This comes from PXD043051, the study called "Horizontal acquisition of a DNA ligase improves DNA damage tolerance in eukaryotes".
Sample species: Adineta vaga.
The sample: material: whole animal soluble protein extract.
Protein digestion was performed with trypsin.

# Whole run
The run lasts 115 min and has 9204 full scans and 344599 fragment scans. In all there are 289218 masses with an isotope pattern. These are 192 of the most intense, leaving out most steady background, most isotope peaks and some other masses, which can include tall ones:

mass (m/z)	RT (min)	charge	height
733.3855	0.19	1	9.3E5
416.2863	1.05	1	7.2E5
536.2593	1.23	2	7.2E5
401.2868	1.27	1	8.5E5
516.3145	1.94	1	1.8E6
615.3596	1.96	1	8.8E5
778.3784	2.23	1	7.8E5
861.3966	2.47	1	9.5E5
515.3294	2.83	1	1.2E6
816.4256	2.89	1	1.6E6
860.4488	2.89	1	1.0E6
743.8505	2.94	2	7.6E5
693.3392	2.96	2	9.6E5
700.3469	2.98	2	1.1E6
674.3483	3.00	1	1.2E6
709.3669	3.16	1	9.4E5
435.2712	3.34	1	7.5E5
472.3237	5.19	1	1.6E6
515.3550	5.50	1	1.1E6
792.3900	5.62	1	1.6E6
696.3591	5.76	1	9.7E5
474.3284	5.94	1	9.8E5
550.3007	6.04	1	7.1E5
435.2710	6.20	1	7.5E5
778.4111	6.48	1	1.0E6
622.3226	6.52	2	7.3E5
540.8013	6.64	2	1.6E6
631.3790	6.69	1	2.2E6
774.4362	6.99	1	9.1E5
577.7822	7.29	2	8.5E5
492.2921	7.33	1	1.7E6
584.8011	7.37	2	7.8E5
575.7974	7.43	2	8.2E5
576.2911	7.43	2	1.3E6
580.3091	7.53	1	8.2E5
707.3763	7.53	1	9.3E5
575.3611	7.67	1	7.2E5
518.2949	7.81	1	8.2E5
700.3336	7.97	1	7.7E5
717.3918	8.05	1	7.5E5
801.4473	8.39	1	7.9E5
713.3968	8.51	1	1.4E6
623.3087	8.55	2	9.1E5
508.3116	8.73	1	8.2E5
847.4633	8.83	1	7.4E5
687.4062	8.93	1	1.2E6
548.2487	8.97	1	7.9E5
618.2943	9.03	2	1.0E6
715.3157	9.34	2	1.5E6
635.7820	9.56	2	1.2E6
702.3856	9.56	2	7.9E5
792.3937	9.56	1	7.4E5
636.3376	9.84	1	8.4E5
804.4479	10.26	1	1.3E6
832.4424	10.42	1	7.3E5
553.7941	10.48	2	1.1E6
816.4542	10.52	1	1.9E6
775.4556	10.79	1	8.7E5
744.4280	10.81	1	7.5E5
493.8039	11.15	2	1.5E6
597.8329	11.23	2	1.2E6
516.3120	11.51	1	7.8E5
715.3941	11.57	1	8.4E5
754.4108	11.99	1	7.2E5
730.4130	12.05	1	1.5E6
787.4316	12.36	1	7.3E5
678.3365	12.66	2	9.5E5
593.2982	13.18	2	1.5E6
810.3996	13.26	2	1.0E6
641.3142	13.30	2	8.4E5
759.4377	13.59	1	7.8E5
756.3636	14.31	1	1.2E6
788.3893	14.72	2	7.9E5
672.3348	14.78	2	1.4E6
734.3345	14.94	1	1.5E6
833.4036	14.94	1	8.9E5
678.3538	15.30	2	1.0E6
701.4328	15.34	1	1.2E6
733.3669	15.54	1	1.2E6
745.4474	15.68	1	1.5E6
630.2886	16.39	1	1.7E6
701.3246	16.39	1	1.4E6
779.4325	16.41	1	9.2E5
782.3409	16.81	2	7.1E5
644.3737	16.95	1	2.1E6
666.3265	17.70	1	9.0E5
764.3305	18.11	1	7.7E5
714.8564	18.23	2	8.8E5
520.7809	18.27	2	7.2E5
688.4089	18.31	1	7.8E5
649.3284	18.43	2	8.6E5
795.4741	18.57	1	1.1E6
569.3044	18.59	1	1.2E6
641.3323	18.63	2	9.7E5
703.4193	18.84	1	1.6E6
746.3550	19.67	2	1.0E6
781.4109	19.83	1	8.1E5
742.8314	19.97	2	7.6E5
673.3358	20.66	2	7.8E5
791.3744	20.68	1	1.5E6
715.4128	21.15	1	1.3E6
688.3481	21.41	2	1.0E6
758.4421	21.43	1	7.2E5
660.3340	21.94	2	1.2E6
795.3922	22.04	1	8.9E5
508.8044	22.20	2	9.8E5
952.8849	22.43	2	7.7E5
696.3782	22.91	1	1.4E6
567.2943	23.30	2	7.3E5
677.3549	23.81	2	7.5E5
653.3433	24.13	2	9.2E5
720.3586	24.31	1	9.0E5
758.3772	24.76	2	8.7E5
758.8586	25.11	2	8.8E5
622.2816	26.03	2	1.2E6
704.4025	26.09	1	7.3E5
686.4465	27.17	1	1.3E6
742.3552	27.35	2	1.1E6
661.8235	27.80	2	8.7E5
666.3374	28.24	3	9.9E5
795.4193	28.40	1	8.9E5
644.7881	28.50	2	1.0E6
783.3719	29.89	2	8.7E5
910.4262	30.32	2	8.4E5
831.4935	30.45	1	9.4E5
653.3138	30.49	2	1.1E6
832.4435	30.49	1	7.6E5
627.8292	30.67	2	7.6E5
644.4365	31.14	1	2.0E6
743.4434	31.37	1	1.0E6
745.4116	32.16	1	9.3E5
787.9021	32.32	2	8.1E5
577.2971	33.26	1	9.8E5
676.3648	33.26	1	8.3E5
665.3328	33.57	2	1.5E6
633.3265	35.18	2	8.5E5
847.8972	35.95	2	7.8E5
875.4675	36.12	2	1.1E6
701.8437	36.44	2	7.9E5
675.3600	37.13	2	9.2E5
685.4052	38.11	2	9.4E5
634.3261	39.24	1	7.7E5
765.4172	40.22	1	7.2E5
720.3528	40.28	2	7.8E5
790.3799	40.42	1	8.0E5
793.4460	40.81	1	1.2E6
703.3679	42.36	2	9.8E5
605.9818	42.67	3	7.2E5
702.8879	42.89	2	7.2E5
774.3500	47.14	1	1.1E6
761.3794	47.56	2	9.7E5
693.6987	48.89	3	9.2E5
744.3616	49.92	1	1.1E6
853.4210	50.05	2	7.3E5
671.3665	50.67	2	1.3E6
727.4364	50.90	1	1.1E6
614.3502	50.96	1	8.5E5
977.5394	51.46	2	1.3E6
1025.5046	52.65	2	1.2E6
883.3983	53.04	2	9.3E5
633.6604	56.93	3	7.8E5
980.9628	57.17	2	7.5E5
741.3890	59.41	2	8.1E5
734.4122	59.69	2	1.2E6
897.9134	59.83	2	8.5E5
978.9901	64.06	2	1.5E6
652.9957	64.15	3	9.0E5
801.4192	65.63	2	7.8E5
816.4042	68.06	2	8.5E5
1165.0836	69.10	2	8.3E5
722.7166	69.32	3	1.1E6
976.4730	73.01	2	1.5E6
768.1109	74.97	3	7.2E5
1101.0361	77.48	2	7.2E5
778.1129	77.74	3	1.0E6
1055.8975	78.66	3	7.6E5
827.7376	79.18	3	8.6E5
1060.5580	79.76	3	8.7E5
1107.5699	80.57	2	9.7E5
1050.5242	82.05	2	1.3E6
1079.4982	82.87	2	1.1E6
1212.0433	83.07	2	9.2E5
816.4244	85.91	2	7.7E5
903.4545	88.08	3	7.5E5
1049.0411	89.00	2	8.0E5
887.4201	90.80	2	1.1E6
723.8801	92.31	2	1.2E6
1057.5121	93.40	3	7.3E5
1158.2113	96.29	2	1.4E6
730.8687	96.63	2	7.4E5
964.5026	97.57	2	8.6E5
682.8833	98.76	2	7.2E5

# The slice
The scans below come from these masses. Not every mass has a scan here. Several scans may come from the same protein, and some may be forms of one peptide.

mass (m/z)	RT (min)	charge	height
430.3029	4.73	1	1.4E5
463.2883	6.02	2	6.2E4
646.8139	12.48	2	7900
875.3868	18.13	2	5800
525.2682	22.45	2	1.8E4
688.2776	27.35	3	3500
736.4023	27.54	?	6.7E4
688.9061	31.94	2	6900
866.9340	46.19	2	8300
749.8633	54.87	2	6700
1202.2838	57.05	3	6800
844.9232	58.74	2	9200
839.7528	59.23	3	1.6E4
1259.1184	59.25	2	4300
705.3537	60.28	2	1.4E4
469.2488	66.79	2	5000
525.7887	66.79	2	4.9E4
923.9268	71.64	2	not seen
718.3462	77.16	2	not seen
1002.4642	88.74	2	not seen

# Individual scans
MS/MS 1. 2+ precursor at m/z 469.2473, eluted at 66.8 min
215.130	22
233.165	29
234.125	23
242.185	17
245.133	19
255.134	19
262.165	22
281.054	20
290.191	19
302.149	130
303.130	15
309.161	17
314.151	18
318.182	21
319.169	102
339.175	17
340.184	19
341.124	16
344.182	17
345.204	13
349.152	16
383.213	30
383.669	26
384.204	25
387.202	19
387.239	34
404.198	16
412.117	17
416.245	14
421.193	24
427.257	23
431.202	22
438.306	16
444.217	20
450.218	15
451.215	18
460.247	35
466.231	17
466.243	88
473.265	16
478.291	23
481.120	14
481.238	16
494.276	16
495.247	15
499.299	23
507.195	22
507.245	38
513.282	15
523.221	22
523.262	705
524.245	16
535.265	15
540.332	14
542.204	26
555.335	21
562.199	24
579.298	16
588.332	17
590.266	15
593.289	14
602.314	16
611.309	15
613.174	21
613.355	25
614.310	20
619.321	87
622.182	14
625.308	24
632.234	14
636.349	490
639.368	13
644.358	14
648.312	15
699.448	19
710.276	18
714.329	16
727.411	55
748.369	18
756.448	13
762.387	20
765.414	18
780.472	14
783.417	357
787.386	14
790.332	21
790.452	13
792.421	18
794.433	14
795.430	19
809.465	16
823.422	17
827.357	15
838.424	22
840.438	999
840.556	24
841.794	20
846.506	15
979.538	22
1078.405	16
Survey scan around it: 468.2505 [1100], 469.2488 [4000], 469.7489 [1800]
Possible identities:
#1 PGFLGFGSR: almost certain
Protein: C2 domain-containing protein (IZO911_LOCUS27366, A0A818GHF4, Adineta steineri)
Labelled peaks:
  840.438 y8
  523.262 y5
  636.349 y6
  783.417 y7
  302.149 b3
  319.169 y3
  466.243 y4
  619.321 b6
  460.247 precursor-H2O++
  383.213 y7-H2O++
  318.182 int GFL
  765.414 y7-H2O
  823.422 y8-NH3
  349.152 int GFGS

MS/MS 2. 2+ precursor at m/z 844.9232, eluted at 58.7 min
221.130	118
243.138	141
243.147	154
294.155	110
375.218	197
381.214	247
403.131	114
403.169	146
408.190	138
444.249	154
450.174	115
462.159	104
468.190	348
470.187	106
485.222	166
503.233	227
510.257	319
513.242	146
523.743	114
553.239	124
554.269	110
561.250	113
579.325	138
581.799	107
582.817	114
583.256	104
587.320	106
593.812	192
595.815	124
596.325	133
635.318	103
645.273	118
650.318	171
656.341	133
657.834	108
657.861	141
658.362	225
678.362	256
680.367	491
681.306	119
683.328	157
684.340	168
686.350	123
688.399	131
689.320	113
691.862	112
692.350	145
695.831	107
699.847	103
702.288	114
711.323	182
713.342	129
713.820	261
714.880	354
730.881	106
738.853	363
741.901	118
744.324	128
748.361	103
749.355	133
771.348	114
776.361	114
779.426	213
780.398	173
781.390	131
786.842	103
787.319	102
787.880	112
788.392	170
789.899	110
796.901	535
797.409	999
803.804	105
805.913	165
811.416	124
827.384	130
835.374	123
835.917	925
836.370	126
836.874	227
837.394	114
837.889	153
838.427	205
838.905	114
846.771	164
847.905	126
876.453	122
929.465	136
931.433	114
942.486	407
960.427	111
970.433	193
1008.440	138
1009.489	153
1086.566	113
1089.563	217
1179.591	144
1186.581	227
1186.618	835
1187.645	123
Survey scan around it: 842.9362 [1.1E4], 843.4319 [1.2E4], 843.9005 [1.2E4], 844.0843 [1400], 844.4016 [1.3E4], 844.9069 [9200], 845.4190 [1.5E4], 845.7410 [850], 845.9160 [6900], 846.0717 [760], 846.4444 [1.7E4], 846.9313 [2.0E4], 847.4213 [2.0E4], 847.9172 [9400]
Possible identities:
#1 EMNKPFYVAVESFK: almost certain
Protein: Translation initiation factor eIF2B subunit alpha (JYZ213_LOCUS27303, A0A814WSY9, Adineta steineri)
Labelled peaks:
  835.917 precursor-H2O++
  1186.618 y10
  680.367 y6
  942.486 y8
  714.880 y12++
  510.257 y4
  381.214 y3
  503.233 b4
  658.362 y11++ isotope
  1089.563 y9
  779.426 y7
  593.812 y10++
  780.398 y13++
  485.222 b4-H2O
  1009.489 b8
  1179.591 b10
  657.861 y11++
  408.190 int PFY
  583.256 b5-NH3

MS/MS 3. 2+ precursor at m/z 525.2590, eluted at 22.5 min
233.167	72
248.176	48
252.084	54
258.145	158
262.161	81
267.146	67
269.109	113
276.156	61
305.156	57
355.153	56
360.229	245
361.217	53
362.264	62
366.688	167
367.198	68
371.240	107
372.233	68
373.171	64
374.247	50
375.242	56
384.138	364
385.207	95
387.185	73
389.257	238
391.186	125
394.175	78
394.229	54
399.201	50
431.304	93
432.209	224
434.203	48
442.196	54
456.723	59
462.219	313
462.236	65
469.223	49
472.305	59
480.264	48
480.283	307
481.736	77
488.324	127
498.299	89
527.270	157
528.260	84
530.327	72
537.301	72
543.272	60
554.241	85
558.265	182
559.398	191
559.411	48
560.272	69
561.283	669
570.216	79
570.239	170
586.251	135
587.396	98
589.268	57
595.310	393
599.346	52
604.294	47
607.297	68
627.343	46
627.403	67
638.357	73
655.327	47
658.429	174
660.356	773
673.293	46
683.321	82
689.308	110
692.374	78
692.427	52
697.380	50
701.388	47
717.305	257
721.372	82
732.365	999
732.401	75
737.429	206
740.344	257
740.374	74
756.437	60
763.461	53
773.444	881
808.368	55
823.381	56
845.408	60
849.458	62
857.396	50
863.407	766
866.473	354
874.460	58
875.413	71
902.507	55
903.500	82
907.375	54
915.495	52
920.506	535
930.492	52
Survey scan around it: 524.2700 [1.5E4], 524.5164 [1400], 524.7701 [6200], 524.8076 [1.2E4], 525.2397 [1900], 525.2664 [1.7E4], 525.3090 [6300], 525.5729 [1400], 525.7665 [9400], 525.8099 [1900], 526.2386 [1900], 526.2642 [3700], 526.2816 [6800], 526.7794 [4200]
Possible identities:
#1 SVMHDLGYK: almost certain
Protein: EF-hand domain-containing protein (BJG266_LOCUS6572, A0A813UH94, Adineta steineri)
Labelled peaks:
  732.365 y6
  863.407 y7
  595.310 y5
  480.283 y4
  740.344 b7
  432.209 y7++
  570.239 b5
  366.688 y6++
  683.321 b6
  481.736 y8++
  367.198 y3
  845.408 y7-H2O
  655.327 a6
Probably co-isolated: KFIVVADEK, 2+, precursor 524.81. Ions: y2 276.156, b3 389.257, y3 391.186, y4 462.219, b4 488.324, b5 587.396, b6 658.429, y6 660.356, y7 773.444, y8 920.506

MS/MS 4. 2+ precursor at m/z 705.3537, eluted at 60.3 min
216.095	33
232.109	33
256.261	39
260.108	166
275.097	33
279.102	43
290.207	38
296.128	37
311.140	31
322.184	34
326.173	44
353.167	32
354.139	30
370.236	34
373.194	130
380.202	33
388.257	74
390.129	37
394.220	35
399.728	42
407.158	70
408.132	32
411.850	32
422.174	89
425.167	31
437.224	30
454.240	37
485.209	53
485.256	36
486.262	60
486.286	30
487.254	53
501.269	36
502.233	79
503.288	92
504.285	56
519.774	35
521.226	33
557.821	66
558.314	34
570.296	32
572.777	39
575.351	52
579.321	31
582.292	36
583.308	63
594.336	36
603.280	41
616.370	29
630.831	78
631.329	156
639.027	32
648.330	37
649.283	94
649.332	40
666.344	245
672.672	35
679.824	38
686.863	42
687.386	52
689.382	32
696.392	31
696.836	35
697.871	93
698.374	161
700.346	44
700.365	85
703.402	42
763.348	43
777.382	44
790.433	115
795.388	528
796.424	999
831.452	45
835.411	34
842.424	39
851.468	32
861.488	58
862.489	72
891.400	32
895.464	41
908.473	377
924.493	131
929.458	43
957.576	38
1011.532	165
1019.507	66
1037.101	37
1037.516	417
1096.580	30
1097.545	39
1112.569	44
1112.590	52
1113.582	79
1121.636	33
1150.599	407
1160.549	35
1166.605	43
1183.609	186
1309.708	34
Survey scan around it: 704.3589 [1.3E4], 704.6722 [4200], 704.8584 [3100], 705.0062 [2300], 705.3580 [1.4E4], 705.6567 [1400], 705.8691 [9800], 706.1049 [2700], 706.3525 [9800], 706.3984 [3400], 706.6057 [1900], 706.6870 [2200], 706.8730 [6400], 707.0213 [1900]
Possible identities:
#1 MQLEIEYDQLK: almost certain
Protein: Uncharacterized protein (XAT740_LOCUS10947, A0A814DJ84, Adineta ricciae)
Labelled peaks:
  795.388 y6
  1037.516 y8
  1150.599 y9
  908.473 y7
  666.344 y5
  260.108 b2
  631.329 y10-NH3++
  373.194 b3
  503.288 y4
  502.233 b4
  630.831 y10-H2O++
  388.257 y3
  407.158 int YDQ
  1019.507 y8-H2O
  486.262 y4-NH3
  485.209 b4-NH3
  777.382 y6-H2O
  648.330 y5-H2O
  696.836 precursor-NH3++
  521.226 int IEYD
  232.109 a2

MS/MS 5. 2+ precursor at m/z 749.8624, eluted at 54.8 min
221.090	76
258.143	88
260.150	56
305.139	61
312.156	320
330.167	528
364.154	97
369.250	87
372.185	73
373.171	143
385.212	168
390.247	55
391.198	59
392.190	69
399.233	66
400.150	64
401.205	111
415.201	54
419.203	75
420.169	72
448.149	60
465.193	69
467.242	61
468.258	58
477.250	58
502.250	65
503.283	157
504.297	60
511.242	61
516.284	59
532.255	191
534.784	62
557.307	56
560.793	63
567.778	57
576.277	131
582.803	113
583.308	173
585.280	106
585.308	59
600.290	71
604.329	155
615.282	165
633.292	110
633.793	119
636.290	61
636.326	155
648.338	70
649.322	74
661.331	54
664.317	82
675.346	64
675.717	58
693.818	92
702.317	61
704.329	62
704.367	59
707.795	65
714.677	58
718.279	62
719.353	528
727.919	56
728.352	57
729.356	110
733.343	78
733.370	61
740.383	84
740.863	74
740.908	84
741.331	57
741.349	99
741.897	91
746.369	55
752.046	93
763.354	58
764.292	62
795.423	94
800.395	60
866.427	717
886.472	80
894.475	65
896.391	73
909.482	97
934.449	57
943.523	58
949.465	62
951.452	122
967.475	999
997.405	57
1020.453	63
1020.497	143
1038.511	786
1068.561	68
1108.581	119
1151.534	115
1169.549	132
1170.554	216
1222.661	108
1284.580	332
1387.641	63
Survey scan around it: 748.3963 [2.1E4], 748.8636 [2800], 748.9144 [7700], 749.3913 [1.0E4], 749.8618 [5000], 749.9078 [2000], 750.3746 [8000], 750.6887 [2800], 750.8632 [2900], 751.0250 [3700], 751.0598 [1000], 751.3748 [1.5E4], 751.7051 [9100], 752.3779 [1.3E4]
Possible identities: no reliable match

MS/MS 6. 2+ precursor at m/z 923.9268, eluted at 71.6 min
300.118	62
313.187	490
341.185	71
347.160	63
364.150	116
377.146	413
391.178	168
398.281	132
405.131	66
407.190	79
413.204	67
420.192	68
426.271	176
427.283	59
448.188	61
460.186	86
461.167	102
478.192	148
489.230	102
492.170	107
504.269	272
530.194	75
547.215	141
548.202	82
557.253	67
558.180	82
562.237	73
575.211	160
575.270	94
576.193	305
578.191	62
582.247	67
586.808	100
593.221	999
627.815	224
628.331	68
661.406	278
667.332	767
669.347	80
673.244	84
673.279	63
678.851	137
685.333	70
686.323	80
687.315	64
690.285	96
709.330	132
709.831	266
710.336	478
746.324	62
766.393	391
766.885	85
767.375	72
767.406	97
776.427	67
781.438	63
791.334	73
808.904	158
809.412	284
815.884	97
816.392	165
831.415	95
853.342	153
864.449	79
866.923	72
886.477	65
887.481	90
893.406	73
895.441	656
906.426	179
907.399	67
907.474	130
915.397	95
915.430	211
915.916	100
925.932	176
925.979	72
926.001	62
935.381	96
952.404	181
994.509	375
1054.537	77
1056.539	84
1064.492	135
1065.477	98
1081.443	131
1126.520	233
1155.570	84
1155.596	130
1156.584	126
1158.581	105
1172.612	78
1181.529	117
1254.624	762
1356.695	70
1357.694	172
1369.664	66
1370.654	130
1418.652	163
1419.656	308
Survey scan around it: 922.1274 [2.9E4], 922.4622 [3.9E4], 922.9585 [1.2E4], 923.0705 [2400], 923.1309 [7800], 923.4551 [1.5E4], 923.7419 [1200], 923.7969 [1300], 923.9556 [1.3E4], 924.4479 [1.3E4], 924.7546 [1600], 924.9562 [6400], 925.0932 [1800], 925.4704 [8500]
Possible identities:
#1 TDFNDPYVEVYIDEK: almost certain
Protein: C2 domain-containing protein (IZO911_LOCUS27366, A0A818GHF4, Adineta steineri)
Labelled peaks:
  593.221 b5
  667.332 y5
  1254.624 y10
  895.441 y7
  377.146 int DFN
  766.393 y6
  994.509 y8
  576.193 b5-NH3
  504.269 y4
  627.815 y10++
  952.404 b8
  391.178 y3
  816.392 y13++ isotope
  575.211 b5-H2O
  853.342 b7
  478.192 b4
  1081.443 b9
  364.150 b3
  492.170 int DFND
  461.167 b4-NH3
  815.884 y13++
  690.285 b6
  935.381 b8-NH3
  915.397 precursor-NH3++
  460.186 b4-H2O
  673.244 b6-NH3
  685.333 y11++
  1369.664 y11

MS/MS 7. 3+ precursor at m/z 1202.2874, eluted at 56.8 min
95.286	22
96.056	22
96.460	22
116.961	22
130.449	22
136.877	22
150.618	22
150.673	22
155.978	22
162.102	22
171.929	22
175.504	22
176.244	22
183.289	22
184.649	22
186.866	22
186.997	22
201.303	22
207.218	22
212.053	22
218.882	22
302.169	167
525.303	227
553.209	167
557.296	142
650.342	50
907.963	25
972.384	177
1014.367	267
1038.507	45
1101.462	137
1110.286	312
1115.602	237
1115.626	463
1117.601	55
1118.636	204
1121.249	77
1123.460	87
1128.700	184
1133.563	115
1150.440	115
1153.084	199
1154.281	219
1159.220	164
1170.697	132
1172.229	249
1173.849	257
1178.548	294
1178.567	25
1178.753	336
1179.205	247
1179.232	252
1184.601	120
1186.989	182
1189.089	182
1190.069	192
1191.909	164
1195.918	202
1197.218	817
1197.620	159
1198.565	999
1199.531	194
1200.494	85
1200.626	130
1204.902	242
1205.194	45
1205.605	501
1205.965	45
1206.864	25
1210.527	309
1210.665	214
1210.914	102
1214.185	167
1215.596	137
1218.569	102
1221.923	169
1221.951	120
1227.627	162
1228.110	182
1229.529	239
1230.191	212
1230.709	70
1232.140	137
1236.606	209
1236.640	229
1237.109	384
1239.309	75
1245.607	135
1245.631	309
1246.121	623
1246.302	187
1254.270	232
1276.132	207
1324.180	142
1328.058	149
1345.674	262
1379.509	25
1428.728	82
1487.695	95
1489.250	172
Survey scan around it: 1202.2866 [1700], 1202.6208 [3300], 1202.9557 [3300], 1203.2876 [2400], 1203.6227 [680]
Possible identities: none found

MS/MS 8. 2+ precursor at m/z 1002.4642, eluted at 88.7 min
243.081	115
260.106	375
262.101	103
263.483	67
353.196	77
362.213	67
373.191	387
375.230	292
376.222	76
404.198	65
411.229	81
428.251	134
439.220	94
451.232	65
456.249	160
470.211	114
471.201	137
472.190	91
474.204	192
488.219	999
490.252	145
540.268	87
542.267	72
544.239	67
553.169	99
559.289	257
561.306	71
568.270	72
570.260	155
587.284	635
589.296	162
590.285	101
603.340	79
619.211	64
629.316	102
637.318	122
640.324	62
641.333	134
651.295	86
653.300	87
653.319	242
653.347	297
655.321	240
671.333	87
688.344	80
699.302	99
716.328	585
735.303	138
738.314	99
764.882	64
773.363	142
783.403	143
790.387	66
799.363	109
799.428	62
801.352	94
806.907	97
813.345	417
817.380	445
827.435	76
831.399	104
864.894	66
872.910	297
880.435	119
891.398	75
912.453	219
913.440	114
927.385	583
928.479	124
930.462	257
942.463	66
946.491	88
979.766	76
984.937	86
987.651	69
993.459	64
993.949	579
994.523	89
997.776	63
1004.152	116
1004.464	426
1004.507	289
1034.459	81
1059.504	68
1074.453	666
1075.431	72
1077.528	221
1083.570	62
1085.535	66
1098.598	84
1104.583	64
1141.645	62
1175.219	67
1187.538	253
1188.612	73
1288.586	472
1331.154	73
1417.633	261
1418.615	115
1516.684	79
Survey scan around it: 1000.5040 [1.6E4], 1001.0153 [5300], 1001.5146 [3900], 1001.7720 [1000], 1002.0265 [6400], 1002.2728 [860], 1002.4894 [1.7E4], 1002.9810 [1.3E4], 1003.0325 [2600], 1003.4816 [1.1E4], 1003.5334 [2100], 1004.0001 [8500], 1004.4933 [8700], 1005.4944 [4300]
Possible identities:
#1 MQLDVETLFNC[Carbamidomethyl]YDLDK: almost certain
Protein: EF-hand domain-containing protein (BJG266_LOCUS6572, A0A813UH94, Adineta steineri)
Labelled peaks:
  488.219 b4
  1074.453 y8
  587.284 b5
  716.328 b6
  927.385 y7
  993.949 precursor-NH3++
  1288.586 y10
  817.380 b7
  813.345 y6
  373.191 b3
  260.106 b2
  872.910 y14++
  375.230 y3
  1417.633 y11
  559.289 a5
  930.462 b8
  1187.538 y9
  653.319 y5
  1077.528 b9
  912.453 b8-H2O
  456.249 int QLDV
  570.260 b5-NH3
  490.252 y4
  243.081 b2-NH3
  470.211 b4-H2O
  913.440 b8-NH3
  799.363 b7-H2O
  553.169 int NC[Carbamidomethyl]YD
  699.302 b6-NH3
  1516.684 y12
  993.459 precursor-H2O++

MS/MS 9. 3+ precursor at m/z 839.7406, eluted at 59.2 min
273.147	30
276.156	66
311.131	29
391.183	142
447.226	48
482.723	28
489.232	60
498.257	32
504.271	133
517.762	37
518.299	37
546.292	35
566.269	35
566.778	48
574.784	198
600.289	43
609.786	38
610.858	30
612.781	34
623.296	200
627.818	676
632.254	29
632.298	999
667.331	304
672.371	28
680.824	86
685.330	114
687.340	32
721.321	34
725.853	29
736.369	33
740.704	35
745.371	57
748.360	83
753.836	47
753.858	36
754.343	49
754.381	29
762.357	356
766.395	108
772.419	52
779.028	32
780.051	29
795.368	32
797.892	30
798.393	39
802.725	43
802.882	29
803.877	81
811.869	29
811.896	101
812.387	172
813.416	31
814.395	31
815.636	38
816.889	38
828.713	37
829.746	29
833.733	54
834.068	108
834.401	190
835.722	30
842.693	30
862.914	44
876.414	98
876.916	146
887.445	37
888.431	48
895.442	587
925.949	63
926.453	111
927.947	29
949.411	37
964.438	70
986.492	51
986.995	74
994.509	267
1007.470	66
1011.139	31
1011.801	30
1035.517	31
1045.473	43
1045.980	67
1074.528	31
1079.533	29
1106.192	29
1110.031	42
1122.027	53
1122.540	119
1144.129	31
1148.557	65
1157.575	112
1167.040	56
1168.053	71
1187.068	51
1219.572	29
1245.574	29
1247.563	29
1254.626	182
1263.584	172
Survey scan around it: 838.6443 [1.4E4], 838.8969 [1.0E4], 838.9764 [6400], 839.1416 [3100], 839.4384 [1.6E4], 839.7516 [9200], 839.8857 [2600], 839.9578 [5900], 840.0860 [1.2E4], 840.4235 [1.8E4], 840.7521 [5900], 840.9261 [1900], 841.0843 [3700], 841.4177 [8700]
Relative to scan 6, this peptide measures about 670.36 Da heavier. Shared peaks include scan 6's y4, y5, y6, y7, y8, y10, y10++ and y11++. Moved by the same mass: scan 6's b4 to 1148.557 (b10 here), b5 to 1263.584 (b11 here).
Possible identities:
#1 LADKDKTDFNDPYVEVYIDEK: almost certain
Protein: C2 domain-containing protein (IZO911_LOCUS27366, A0A818GHF4, Adineta steineri)
Labelled peaks:
  632.298 b11++
  627.818 y10++
  895.442 y7
  762.357 b13++
  667.331 y5
  994.509 y8
  623.296 b11-H2O++
  574.784 b10++
  834.401 precursor-NH3+++ isotope
  1254.626 y10
  1263.584 b11
  876.916 b15++ isotope
  391.183 y3
  504.271 y4
  685.330 y11++
  1157.575 y9
  926.453 b16++ isotope
  834.068 precursor-NH3+++
  766.395 y6
  811.896 b14++
  876.414 b15++
  680.824 b12++
  1045.980 y17++ isotope
  276.156 y2
  1007.470 b17++
  1148.557 b10
  925.949 b16++
  489.232 int PYVE
  1167.040 y19++
  833.733 precursor-H2O+++
  772.419 b7
  754.343 b13-NH3++ isotope
  753.836 b13-NH3++
  1045.473 y17++
  517.762 b9++
  887.445 b8
  566.269 b10-NH3++
  1245.574 b11-H2O
  802.882 b14-H2O++

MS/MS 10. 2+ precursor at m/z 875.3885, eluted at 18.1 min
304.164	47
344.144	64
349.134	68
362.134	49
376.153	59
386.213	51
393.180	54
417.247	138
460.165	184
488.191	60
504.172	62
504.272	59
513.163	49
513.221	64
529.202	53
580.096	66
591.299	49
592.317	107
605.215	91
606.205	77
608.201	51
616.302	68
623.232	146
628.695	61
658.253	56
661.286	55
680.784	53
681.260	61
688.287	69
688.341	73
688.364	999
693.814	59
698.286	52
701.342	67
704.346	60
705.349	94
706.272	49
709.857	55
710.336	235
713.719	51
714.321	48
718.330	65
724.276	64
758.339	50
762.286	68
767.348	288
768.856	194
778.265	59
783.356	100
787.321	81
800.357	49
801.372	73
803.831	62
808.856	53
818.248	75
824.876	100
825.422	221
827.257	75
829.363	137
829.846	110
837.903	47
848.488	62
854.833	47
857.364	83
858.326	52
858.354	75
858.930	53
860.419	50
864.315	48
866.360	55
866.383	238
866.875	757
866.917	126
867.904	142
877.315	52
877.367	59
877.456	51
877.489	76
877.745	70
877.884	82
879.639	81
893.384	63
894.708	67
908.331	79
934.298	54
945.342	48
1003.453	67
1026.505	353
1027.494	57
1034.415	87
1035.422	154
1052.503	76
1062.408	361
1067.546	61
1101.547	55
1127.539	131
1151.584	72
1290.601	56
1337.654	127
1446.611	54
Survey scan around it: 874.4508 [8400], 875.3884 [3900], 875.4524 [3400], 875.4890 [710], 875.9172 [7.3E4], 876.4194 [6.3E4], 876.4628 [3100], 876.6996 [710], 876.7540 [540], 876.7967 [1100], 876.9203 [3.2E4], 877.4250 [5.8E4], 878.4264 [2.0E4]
Possible identities:
#1 TDDQYTSNHPSSLER: almost certain
Protein: Uncharacterized protein (XAT740_LOCUS10947, A0A814DJ84, Adineta ricciae)
Labelled peaks:
  688.364 y6
  866.875 precursor-NH3++
  1062.408 b9
  1026.505 y9
  767.348 y13++
  866.383 precursor-H2O++
  825.422 y7
  460.165 b4
  623.232 b5
  417.247 y3
  1127.539 y10
  824.876 y14++
  605.215 b5-H2O
  1034.415 a9
  908.331 b8-NH3
  606.205 b5-NH3
  724.276 b6
  504.272 y4
  658.253 b12-H2O++
  1290.601 y11
  1446.611 b13
  758.339 y13-H2O++
  706.272 b6-H2O
  591.299 y5
  304.164 y2

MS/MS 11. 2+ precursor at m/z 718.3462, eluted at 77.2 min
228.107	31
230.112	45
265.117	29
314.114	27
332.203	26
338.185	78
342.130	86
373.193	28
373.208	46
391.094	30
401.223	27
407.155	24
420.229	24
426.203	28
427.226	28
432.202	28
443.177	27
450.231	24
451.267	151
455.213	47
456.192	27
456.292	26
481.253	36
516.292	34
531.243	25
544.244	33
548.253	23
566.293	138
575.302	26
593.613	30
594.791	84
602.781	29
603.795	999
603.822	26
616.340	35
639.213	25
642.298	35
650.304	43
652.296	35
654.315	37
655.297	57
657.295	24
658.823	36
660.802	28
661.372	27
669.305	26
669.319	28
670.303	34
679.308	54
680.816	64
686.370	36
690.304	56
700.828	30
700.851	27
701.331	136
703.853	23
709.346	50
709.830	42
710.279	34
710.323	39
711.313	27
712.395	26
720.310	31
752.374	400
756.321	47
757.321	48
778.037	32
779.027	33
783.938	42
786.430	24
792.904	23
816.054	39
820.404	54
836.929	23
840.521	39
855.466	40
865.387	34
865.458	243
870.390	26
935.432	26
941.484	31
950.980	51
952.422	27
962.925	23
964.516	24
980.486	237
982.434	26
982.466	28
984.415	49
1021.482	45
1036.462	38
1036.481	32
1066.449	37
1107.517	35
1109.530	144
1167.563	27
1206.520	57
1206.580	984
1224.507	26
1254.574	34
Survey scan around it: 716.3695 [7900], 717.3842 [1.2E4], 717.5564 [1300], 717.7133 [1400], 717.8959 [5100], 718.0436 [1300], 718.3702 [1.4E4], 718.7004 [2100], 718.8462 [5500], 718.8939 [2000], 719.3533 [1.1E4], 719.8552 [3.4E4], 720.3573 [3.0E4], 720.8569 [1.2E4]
Possible identities: unidentified

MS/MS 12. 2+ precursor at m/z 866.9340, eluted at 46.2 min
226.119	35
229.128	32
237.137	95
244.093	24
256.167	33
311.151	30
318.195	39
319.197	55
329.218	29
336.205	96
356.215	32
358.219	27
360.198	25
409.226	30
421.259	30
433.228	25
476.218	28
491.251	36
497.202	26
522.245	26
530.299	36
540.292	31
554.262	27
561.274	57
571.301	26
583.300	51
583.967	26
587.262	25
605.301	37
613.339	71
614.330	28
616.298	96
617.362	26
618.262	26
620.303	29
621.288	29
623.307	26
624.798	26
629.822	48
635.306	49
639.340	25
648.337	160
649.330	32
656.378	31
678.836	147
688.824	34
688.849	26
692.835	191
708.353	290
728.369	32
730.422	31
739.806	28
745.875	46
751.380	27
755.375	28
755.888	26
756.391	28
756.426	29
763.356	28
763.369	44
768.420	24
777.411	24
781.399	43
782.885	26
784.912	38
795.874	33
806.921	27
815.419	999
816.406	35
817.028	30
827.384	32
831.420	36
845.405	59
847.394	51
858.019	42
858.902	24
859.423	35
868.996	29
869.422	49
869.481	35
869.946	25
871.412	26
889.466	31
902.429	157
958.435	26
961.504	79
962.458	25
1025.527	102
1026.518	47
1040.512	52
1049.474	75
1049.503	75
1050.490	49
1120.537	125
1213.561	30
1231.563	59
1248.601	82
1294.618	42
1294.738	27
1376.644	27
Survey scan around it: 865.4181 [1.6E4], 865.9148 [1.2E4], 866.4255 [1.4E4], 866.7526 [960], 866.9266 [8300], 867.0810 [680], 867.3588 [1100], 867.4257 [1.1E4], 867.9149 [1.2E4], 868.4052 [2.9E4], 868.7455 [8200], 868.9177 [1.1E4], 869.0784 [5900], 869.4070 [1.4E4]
Possible identities:
#1 ATALQQAFGHPMAYAR: almost certain
Protein: SSD domain-containing protein (EDS130_LOCUS15274, A0A814HBY9, Adineta ricciae)
Labelled peaks:
  708.353 y6
  902.429 y8
  1120.537 y10
  1025.527 b10
  616.298 y11-NH3++
  1248.601 y11
  1049.503 y9
  613.339 b6
  845.405 y7
  1231.563 y11-NH3
  831.420 b8
  226.119 b3-H2O
  688.824 y12++
  229.128 y2-NH3
  409.226 y3
  1376.644 y12
  624.798 y11++

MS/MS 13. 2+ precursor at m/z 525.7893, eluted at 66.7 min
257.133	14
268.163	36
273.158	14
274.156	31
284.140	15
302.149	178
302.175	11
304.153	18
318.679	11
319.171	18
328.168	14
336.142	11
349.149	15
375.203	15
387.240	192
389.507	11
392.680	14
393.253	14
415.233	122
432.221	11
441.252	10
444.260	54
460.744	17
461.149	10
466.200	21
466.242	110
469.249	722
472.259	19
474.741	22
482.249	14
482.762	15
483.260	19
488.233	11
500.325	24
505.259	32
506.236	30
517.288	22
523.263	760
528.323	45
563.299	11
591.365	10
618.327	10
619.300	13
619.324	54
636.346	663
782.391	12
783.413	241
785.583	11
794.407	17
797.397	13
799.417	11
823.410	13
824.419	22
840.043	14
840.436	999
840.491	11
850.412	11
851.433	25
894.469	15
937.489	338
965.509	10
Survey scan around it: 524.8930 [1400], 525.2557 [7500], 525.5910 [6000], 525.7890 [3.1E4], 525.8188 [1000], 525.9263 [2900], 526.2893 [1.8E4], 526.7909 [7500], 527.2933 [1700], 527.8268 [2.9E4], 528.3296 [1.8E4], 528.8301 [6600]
Compared with scan 1, the neutral mass is about 113.08 Da heavier. The two peak together, so the shorter may have broken off the longer in the ion source. Recurring here: that scan's y3, y4, y5, y6, y7 and y8. Shifted by that mass: scan 1's b3 to 415.233 (b4 here).
Possible identities:
#1 LPGFLGFGSR: almost certain
Protein: C2 domain-containing protein (IZO911_LOCUS27366, A0A818GHF4, Adineta steineri)
Labelled peaks:
  840.436 y8
  523.263 y5
  469.249 y9++
  636.346 y6
  937.489 y9
  783.413 y7
  387.240 a4
  302.149 y3-NH3
  415.233 b4
  466.242 y4
  619.324 y6-NH3
  528.323 b5
  268.163 b3
  505.259 y5-H2O
  506.236 y5-NH3
  500.325 a5
  472.259 int PGFLG
  319.171 y3
  349.149 int GFGS
  375.203 int GFLG
  823.410 y8-NH3
  318.679 y6++
  618.327 y6-H2O

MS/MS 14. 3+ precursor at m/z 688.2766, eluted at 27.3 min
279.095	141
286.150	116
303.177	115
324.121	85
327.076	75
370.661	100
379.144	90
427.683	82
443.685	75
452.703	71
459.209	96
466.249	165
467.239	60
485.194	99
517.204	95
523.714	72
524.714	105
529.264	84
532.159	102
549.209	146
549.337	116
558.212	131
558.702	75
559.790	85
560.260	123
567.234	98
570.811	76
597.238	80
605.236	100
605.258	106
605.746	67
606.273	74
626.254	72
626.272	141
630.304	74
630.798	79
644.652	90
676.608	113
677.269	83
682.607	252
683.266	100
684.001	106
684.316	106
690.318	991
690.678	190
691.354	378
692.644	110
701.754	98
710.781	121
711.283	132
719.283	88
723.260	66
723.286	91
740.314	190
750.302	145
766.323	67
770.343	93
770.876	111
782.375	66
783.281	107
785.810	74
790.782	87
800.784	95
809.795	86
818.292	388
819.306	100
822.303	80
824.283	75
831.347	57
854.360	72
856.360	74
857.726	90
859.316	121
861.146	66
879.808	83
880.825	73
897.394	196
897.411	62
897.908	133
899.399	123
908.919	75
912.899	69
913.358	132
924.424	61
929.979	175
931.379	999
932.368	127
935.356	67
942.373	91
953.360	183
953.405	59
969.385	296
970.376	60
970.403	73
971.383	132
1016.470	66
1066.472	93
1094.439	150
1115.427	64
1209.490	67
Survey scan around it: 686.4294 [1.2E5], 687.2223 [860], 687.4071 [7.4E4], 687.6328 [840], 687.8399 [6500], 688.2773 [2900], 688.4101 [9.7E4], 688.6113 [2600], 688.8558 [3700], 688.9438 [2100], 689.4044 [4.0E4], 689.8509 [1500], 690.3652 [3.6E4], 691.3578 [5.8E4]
Possible identities:
#1 YSEHDGELYDNNC[Carbamidomethyl]YQR: more likely than not
Labelled peaks:
  931.379 b8
  818.292 b7
  969.385 y7
  682.607 precursor-NH3+++
  740.314 y5
  466.249 y3
  1094.439 b9
  626.272 y4
  711.283 b12-NH3++ isotope
  913.358 b8-H2O
  558.212 y8-NH3++
  710.781 b12-NH3++
  286.150 y2-NH3
  303.177 y2
  370.661 y5++
  605.236 b10++
  485.194 y7++
  517.204 b4
  723.286 y5-NH3
  719.283 b12++
  790.782 b13-NH3++
  427.683 y6++
  880.825 b14++
  854.360 y6
  1209.490 b10
  1115.427 y8-NH3

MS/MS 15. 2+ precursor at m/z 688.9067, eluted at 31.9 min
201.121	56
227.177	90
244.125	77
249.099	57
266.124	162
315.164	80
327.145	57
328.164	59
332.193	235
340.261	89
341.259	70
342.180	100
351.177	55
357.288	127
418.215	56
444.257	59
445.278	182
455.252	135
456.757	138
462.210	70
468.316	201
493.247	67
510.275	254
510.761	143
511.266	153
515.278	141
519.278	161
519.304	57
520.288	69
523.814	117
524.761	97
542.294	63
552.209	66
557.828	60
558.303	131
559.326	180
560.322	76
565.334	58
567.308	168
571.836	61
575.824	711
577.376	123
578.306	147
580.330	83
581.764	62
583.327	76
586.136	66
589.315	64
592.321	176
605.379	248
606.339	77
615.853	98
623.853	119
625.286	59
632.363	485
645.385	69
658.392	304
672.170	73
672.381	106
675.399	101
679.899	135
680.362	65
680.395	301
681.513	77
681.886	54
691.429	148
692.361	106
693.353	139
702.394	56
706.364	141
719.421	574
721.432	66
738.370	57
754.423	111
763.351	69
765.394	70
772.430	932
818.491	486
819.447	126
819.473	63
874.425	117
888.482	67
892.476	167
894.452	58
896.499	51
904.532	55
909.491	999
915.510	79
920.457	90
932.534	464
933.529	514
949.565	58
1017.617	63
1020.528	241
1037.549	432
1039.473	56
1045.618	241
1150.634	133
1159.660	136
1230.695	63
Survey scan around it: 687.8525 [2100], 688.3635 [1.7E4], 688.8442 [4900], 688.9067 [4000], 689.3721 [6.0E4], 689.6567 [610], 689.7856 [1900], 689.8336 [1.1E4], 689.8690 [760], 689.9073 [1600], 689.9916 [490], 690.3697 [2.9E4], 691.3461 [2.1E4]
Possible identities: unknown

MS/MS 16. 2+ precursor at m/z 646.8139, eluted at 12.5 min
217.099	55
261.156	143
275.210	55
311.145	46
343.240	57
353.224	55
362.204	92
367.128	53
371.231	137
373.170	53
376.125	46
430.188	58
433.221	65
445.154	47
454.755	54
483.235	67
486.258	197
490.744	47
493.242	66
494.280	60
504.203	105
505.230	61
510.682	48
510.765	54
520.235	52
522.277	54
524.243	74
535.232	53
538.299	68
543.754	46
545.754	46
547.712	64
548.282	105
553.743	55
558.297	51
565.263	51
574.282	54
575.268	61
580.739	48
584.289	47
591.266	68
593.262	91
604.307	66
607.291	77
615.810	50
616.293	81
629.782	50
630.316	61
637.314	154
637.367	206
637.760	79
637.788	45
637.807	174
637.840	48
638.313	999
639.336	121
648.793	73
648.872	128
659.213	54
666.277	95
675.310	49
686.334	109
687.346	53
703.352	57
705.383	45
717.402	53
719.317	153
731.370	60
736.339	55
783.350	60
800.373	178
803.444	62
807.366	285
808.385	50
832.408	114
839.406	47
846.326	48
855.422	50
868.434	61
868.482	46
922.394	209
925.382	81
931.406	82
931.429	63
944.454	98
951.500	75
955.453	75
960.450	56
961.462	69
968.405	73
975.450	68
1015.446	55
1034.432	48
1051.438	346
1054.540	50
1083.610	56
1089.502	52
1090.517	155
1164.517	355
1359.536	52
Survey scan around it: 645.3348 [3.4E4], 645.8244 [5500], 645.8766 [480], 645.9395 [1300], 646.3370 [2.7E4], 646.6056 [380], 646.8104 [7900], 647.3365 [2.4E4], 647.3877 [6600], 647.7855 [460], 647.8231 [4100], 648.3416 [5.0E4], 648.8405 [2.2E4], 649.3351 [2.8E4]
Possible identities:
#1 KLEEEGNTGMGK: almost certain
Protein: Uncharacterized protein (XAT740_LOCUS51129, A0A816CY53, Adineta ricciae)
Labelled peaks:
  1164.517 y11
  1051.438 y10
  922.394 y9
  800.373 b7
  637.807 precursor-H2O++
  371.231 b3
  686.334 b6
  607.291 y6
  483.235 b4-NH3
  493.242 y5
  783.350 b7-NH3
  343.240 a3
  353.224 b3-H2O
  1089.502 b10
  445.154 int EEEG

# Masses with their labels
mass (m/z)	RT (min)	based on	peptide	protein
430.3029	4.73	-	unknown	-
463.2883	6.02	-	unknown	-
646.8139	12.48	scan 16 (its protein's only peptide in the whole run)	KLEEEGNTGMGK	Uncharacterized protein (A0A816CY53) (rests on one peptide)
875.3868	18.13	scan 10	TDDQYTSNHPSSLER	Uncharacterized protein (A0A814DJ84)
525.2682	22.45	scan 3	SVMHDLGYK	EF-hand domain-containing protein (A0A813UH94)
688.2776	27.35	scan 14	YSEHDGELYDNNC[Carbamidomethyl]YQR (uncertain)	-
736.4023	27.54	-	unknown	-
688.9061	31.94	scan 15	unknown	-
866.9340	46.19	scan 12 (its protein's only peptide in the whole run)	ATALQQAFGHPMAYAR	SSD domain-containing protein (A0A814HBY9) (rests on one peptide)
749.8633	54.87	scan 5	unknown	-
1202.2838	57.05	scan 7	unknown	-
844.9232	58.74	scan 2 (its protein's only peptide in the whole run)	EMNKPFYVAVESFK	Translation initiation factor eIF2B subunit alpha (A0A814WSY9) (rests on one peptide)
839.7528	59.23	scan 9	LADKDKTDFNDPYVEVYIDEK	C2 domain-containing protein (A0A818GHF4)
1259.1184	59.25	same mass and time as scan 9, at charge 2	LADKDKTDFNDPYVEVYIDEK	C2 domain-containing protein (A0A818GHF4)
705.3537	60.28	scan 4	MQLEIEYDQLK	Uncharacterized protein (A0A814DJ84)
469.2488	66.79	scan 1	PGFLGFGSR	C2 domain-containing protein (A0A818GHF4)
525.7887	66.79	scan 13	LPGFLGFGSR	C2 domain-containing protein (A0A818GHF4)
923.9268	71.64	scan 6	TDFNDPYVEVYIDEK	C2 domain-containing protein (A0A818GHF4)
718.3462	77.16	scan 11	unknown	-
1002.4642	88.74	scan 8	MQLDVETLFNC[Carbamidomethyl]YDLDK	EF-hand domain-containing protein (A0A813UH94)

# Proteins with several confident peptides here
- Scans 1, 6, 9 and 13: 4 peptides of C2 domain-containing protein (IZO911_LOCUS27366, A0A818GHF4, Adineta steineri). These scans cover residues 16-36 and 105-114 of its 129 residues.
- Scans 3 and 8: 2 peptides of EF-hand domain-containing protein (BJG266_LOCUS6572, A0A813UH94, Adineta steineri). These scans cover residues 108-116 and 185-200 of its 253 residues.
- Scans 4 and 10: 2 peptides of Uncharacterized protein (XAT740_LOCUS10947, A0A814DJ84, Adineta ricciae). These scans cover residues 180-190 and 678-692 of its 781 residues.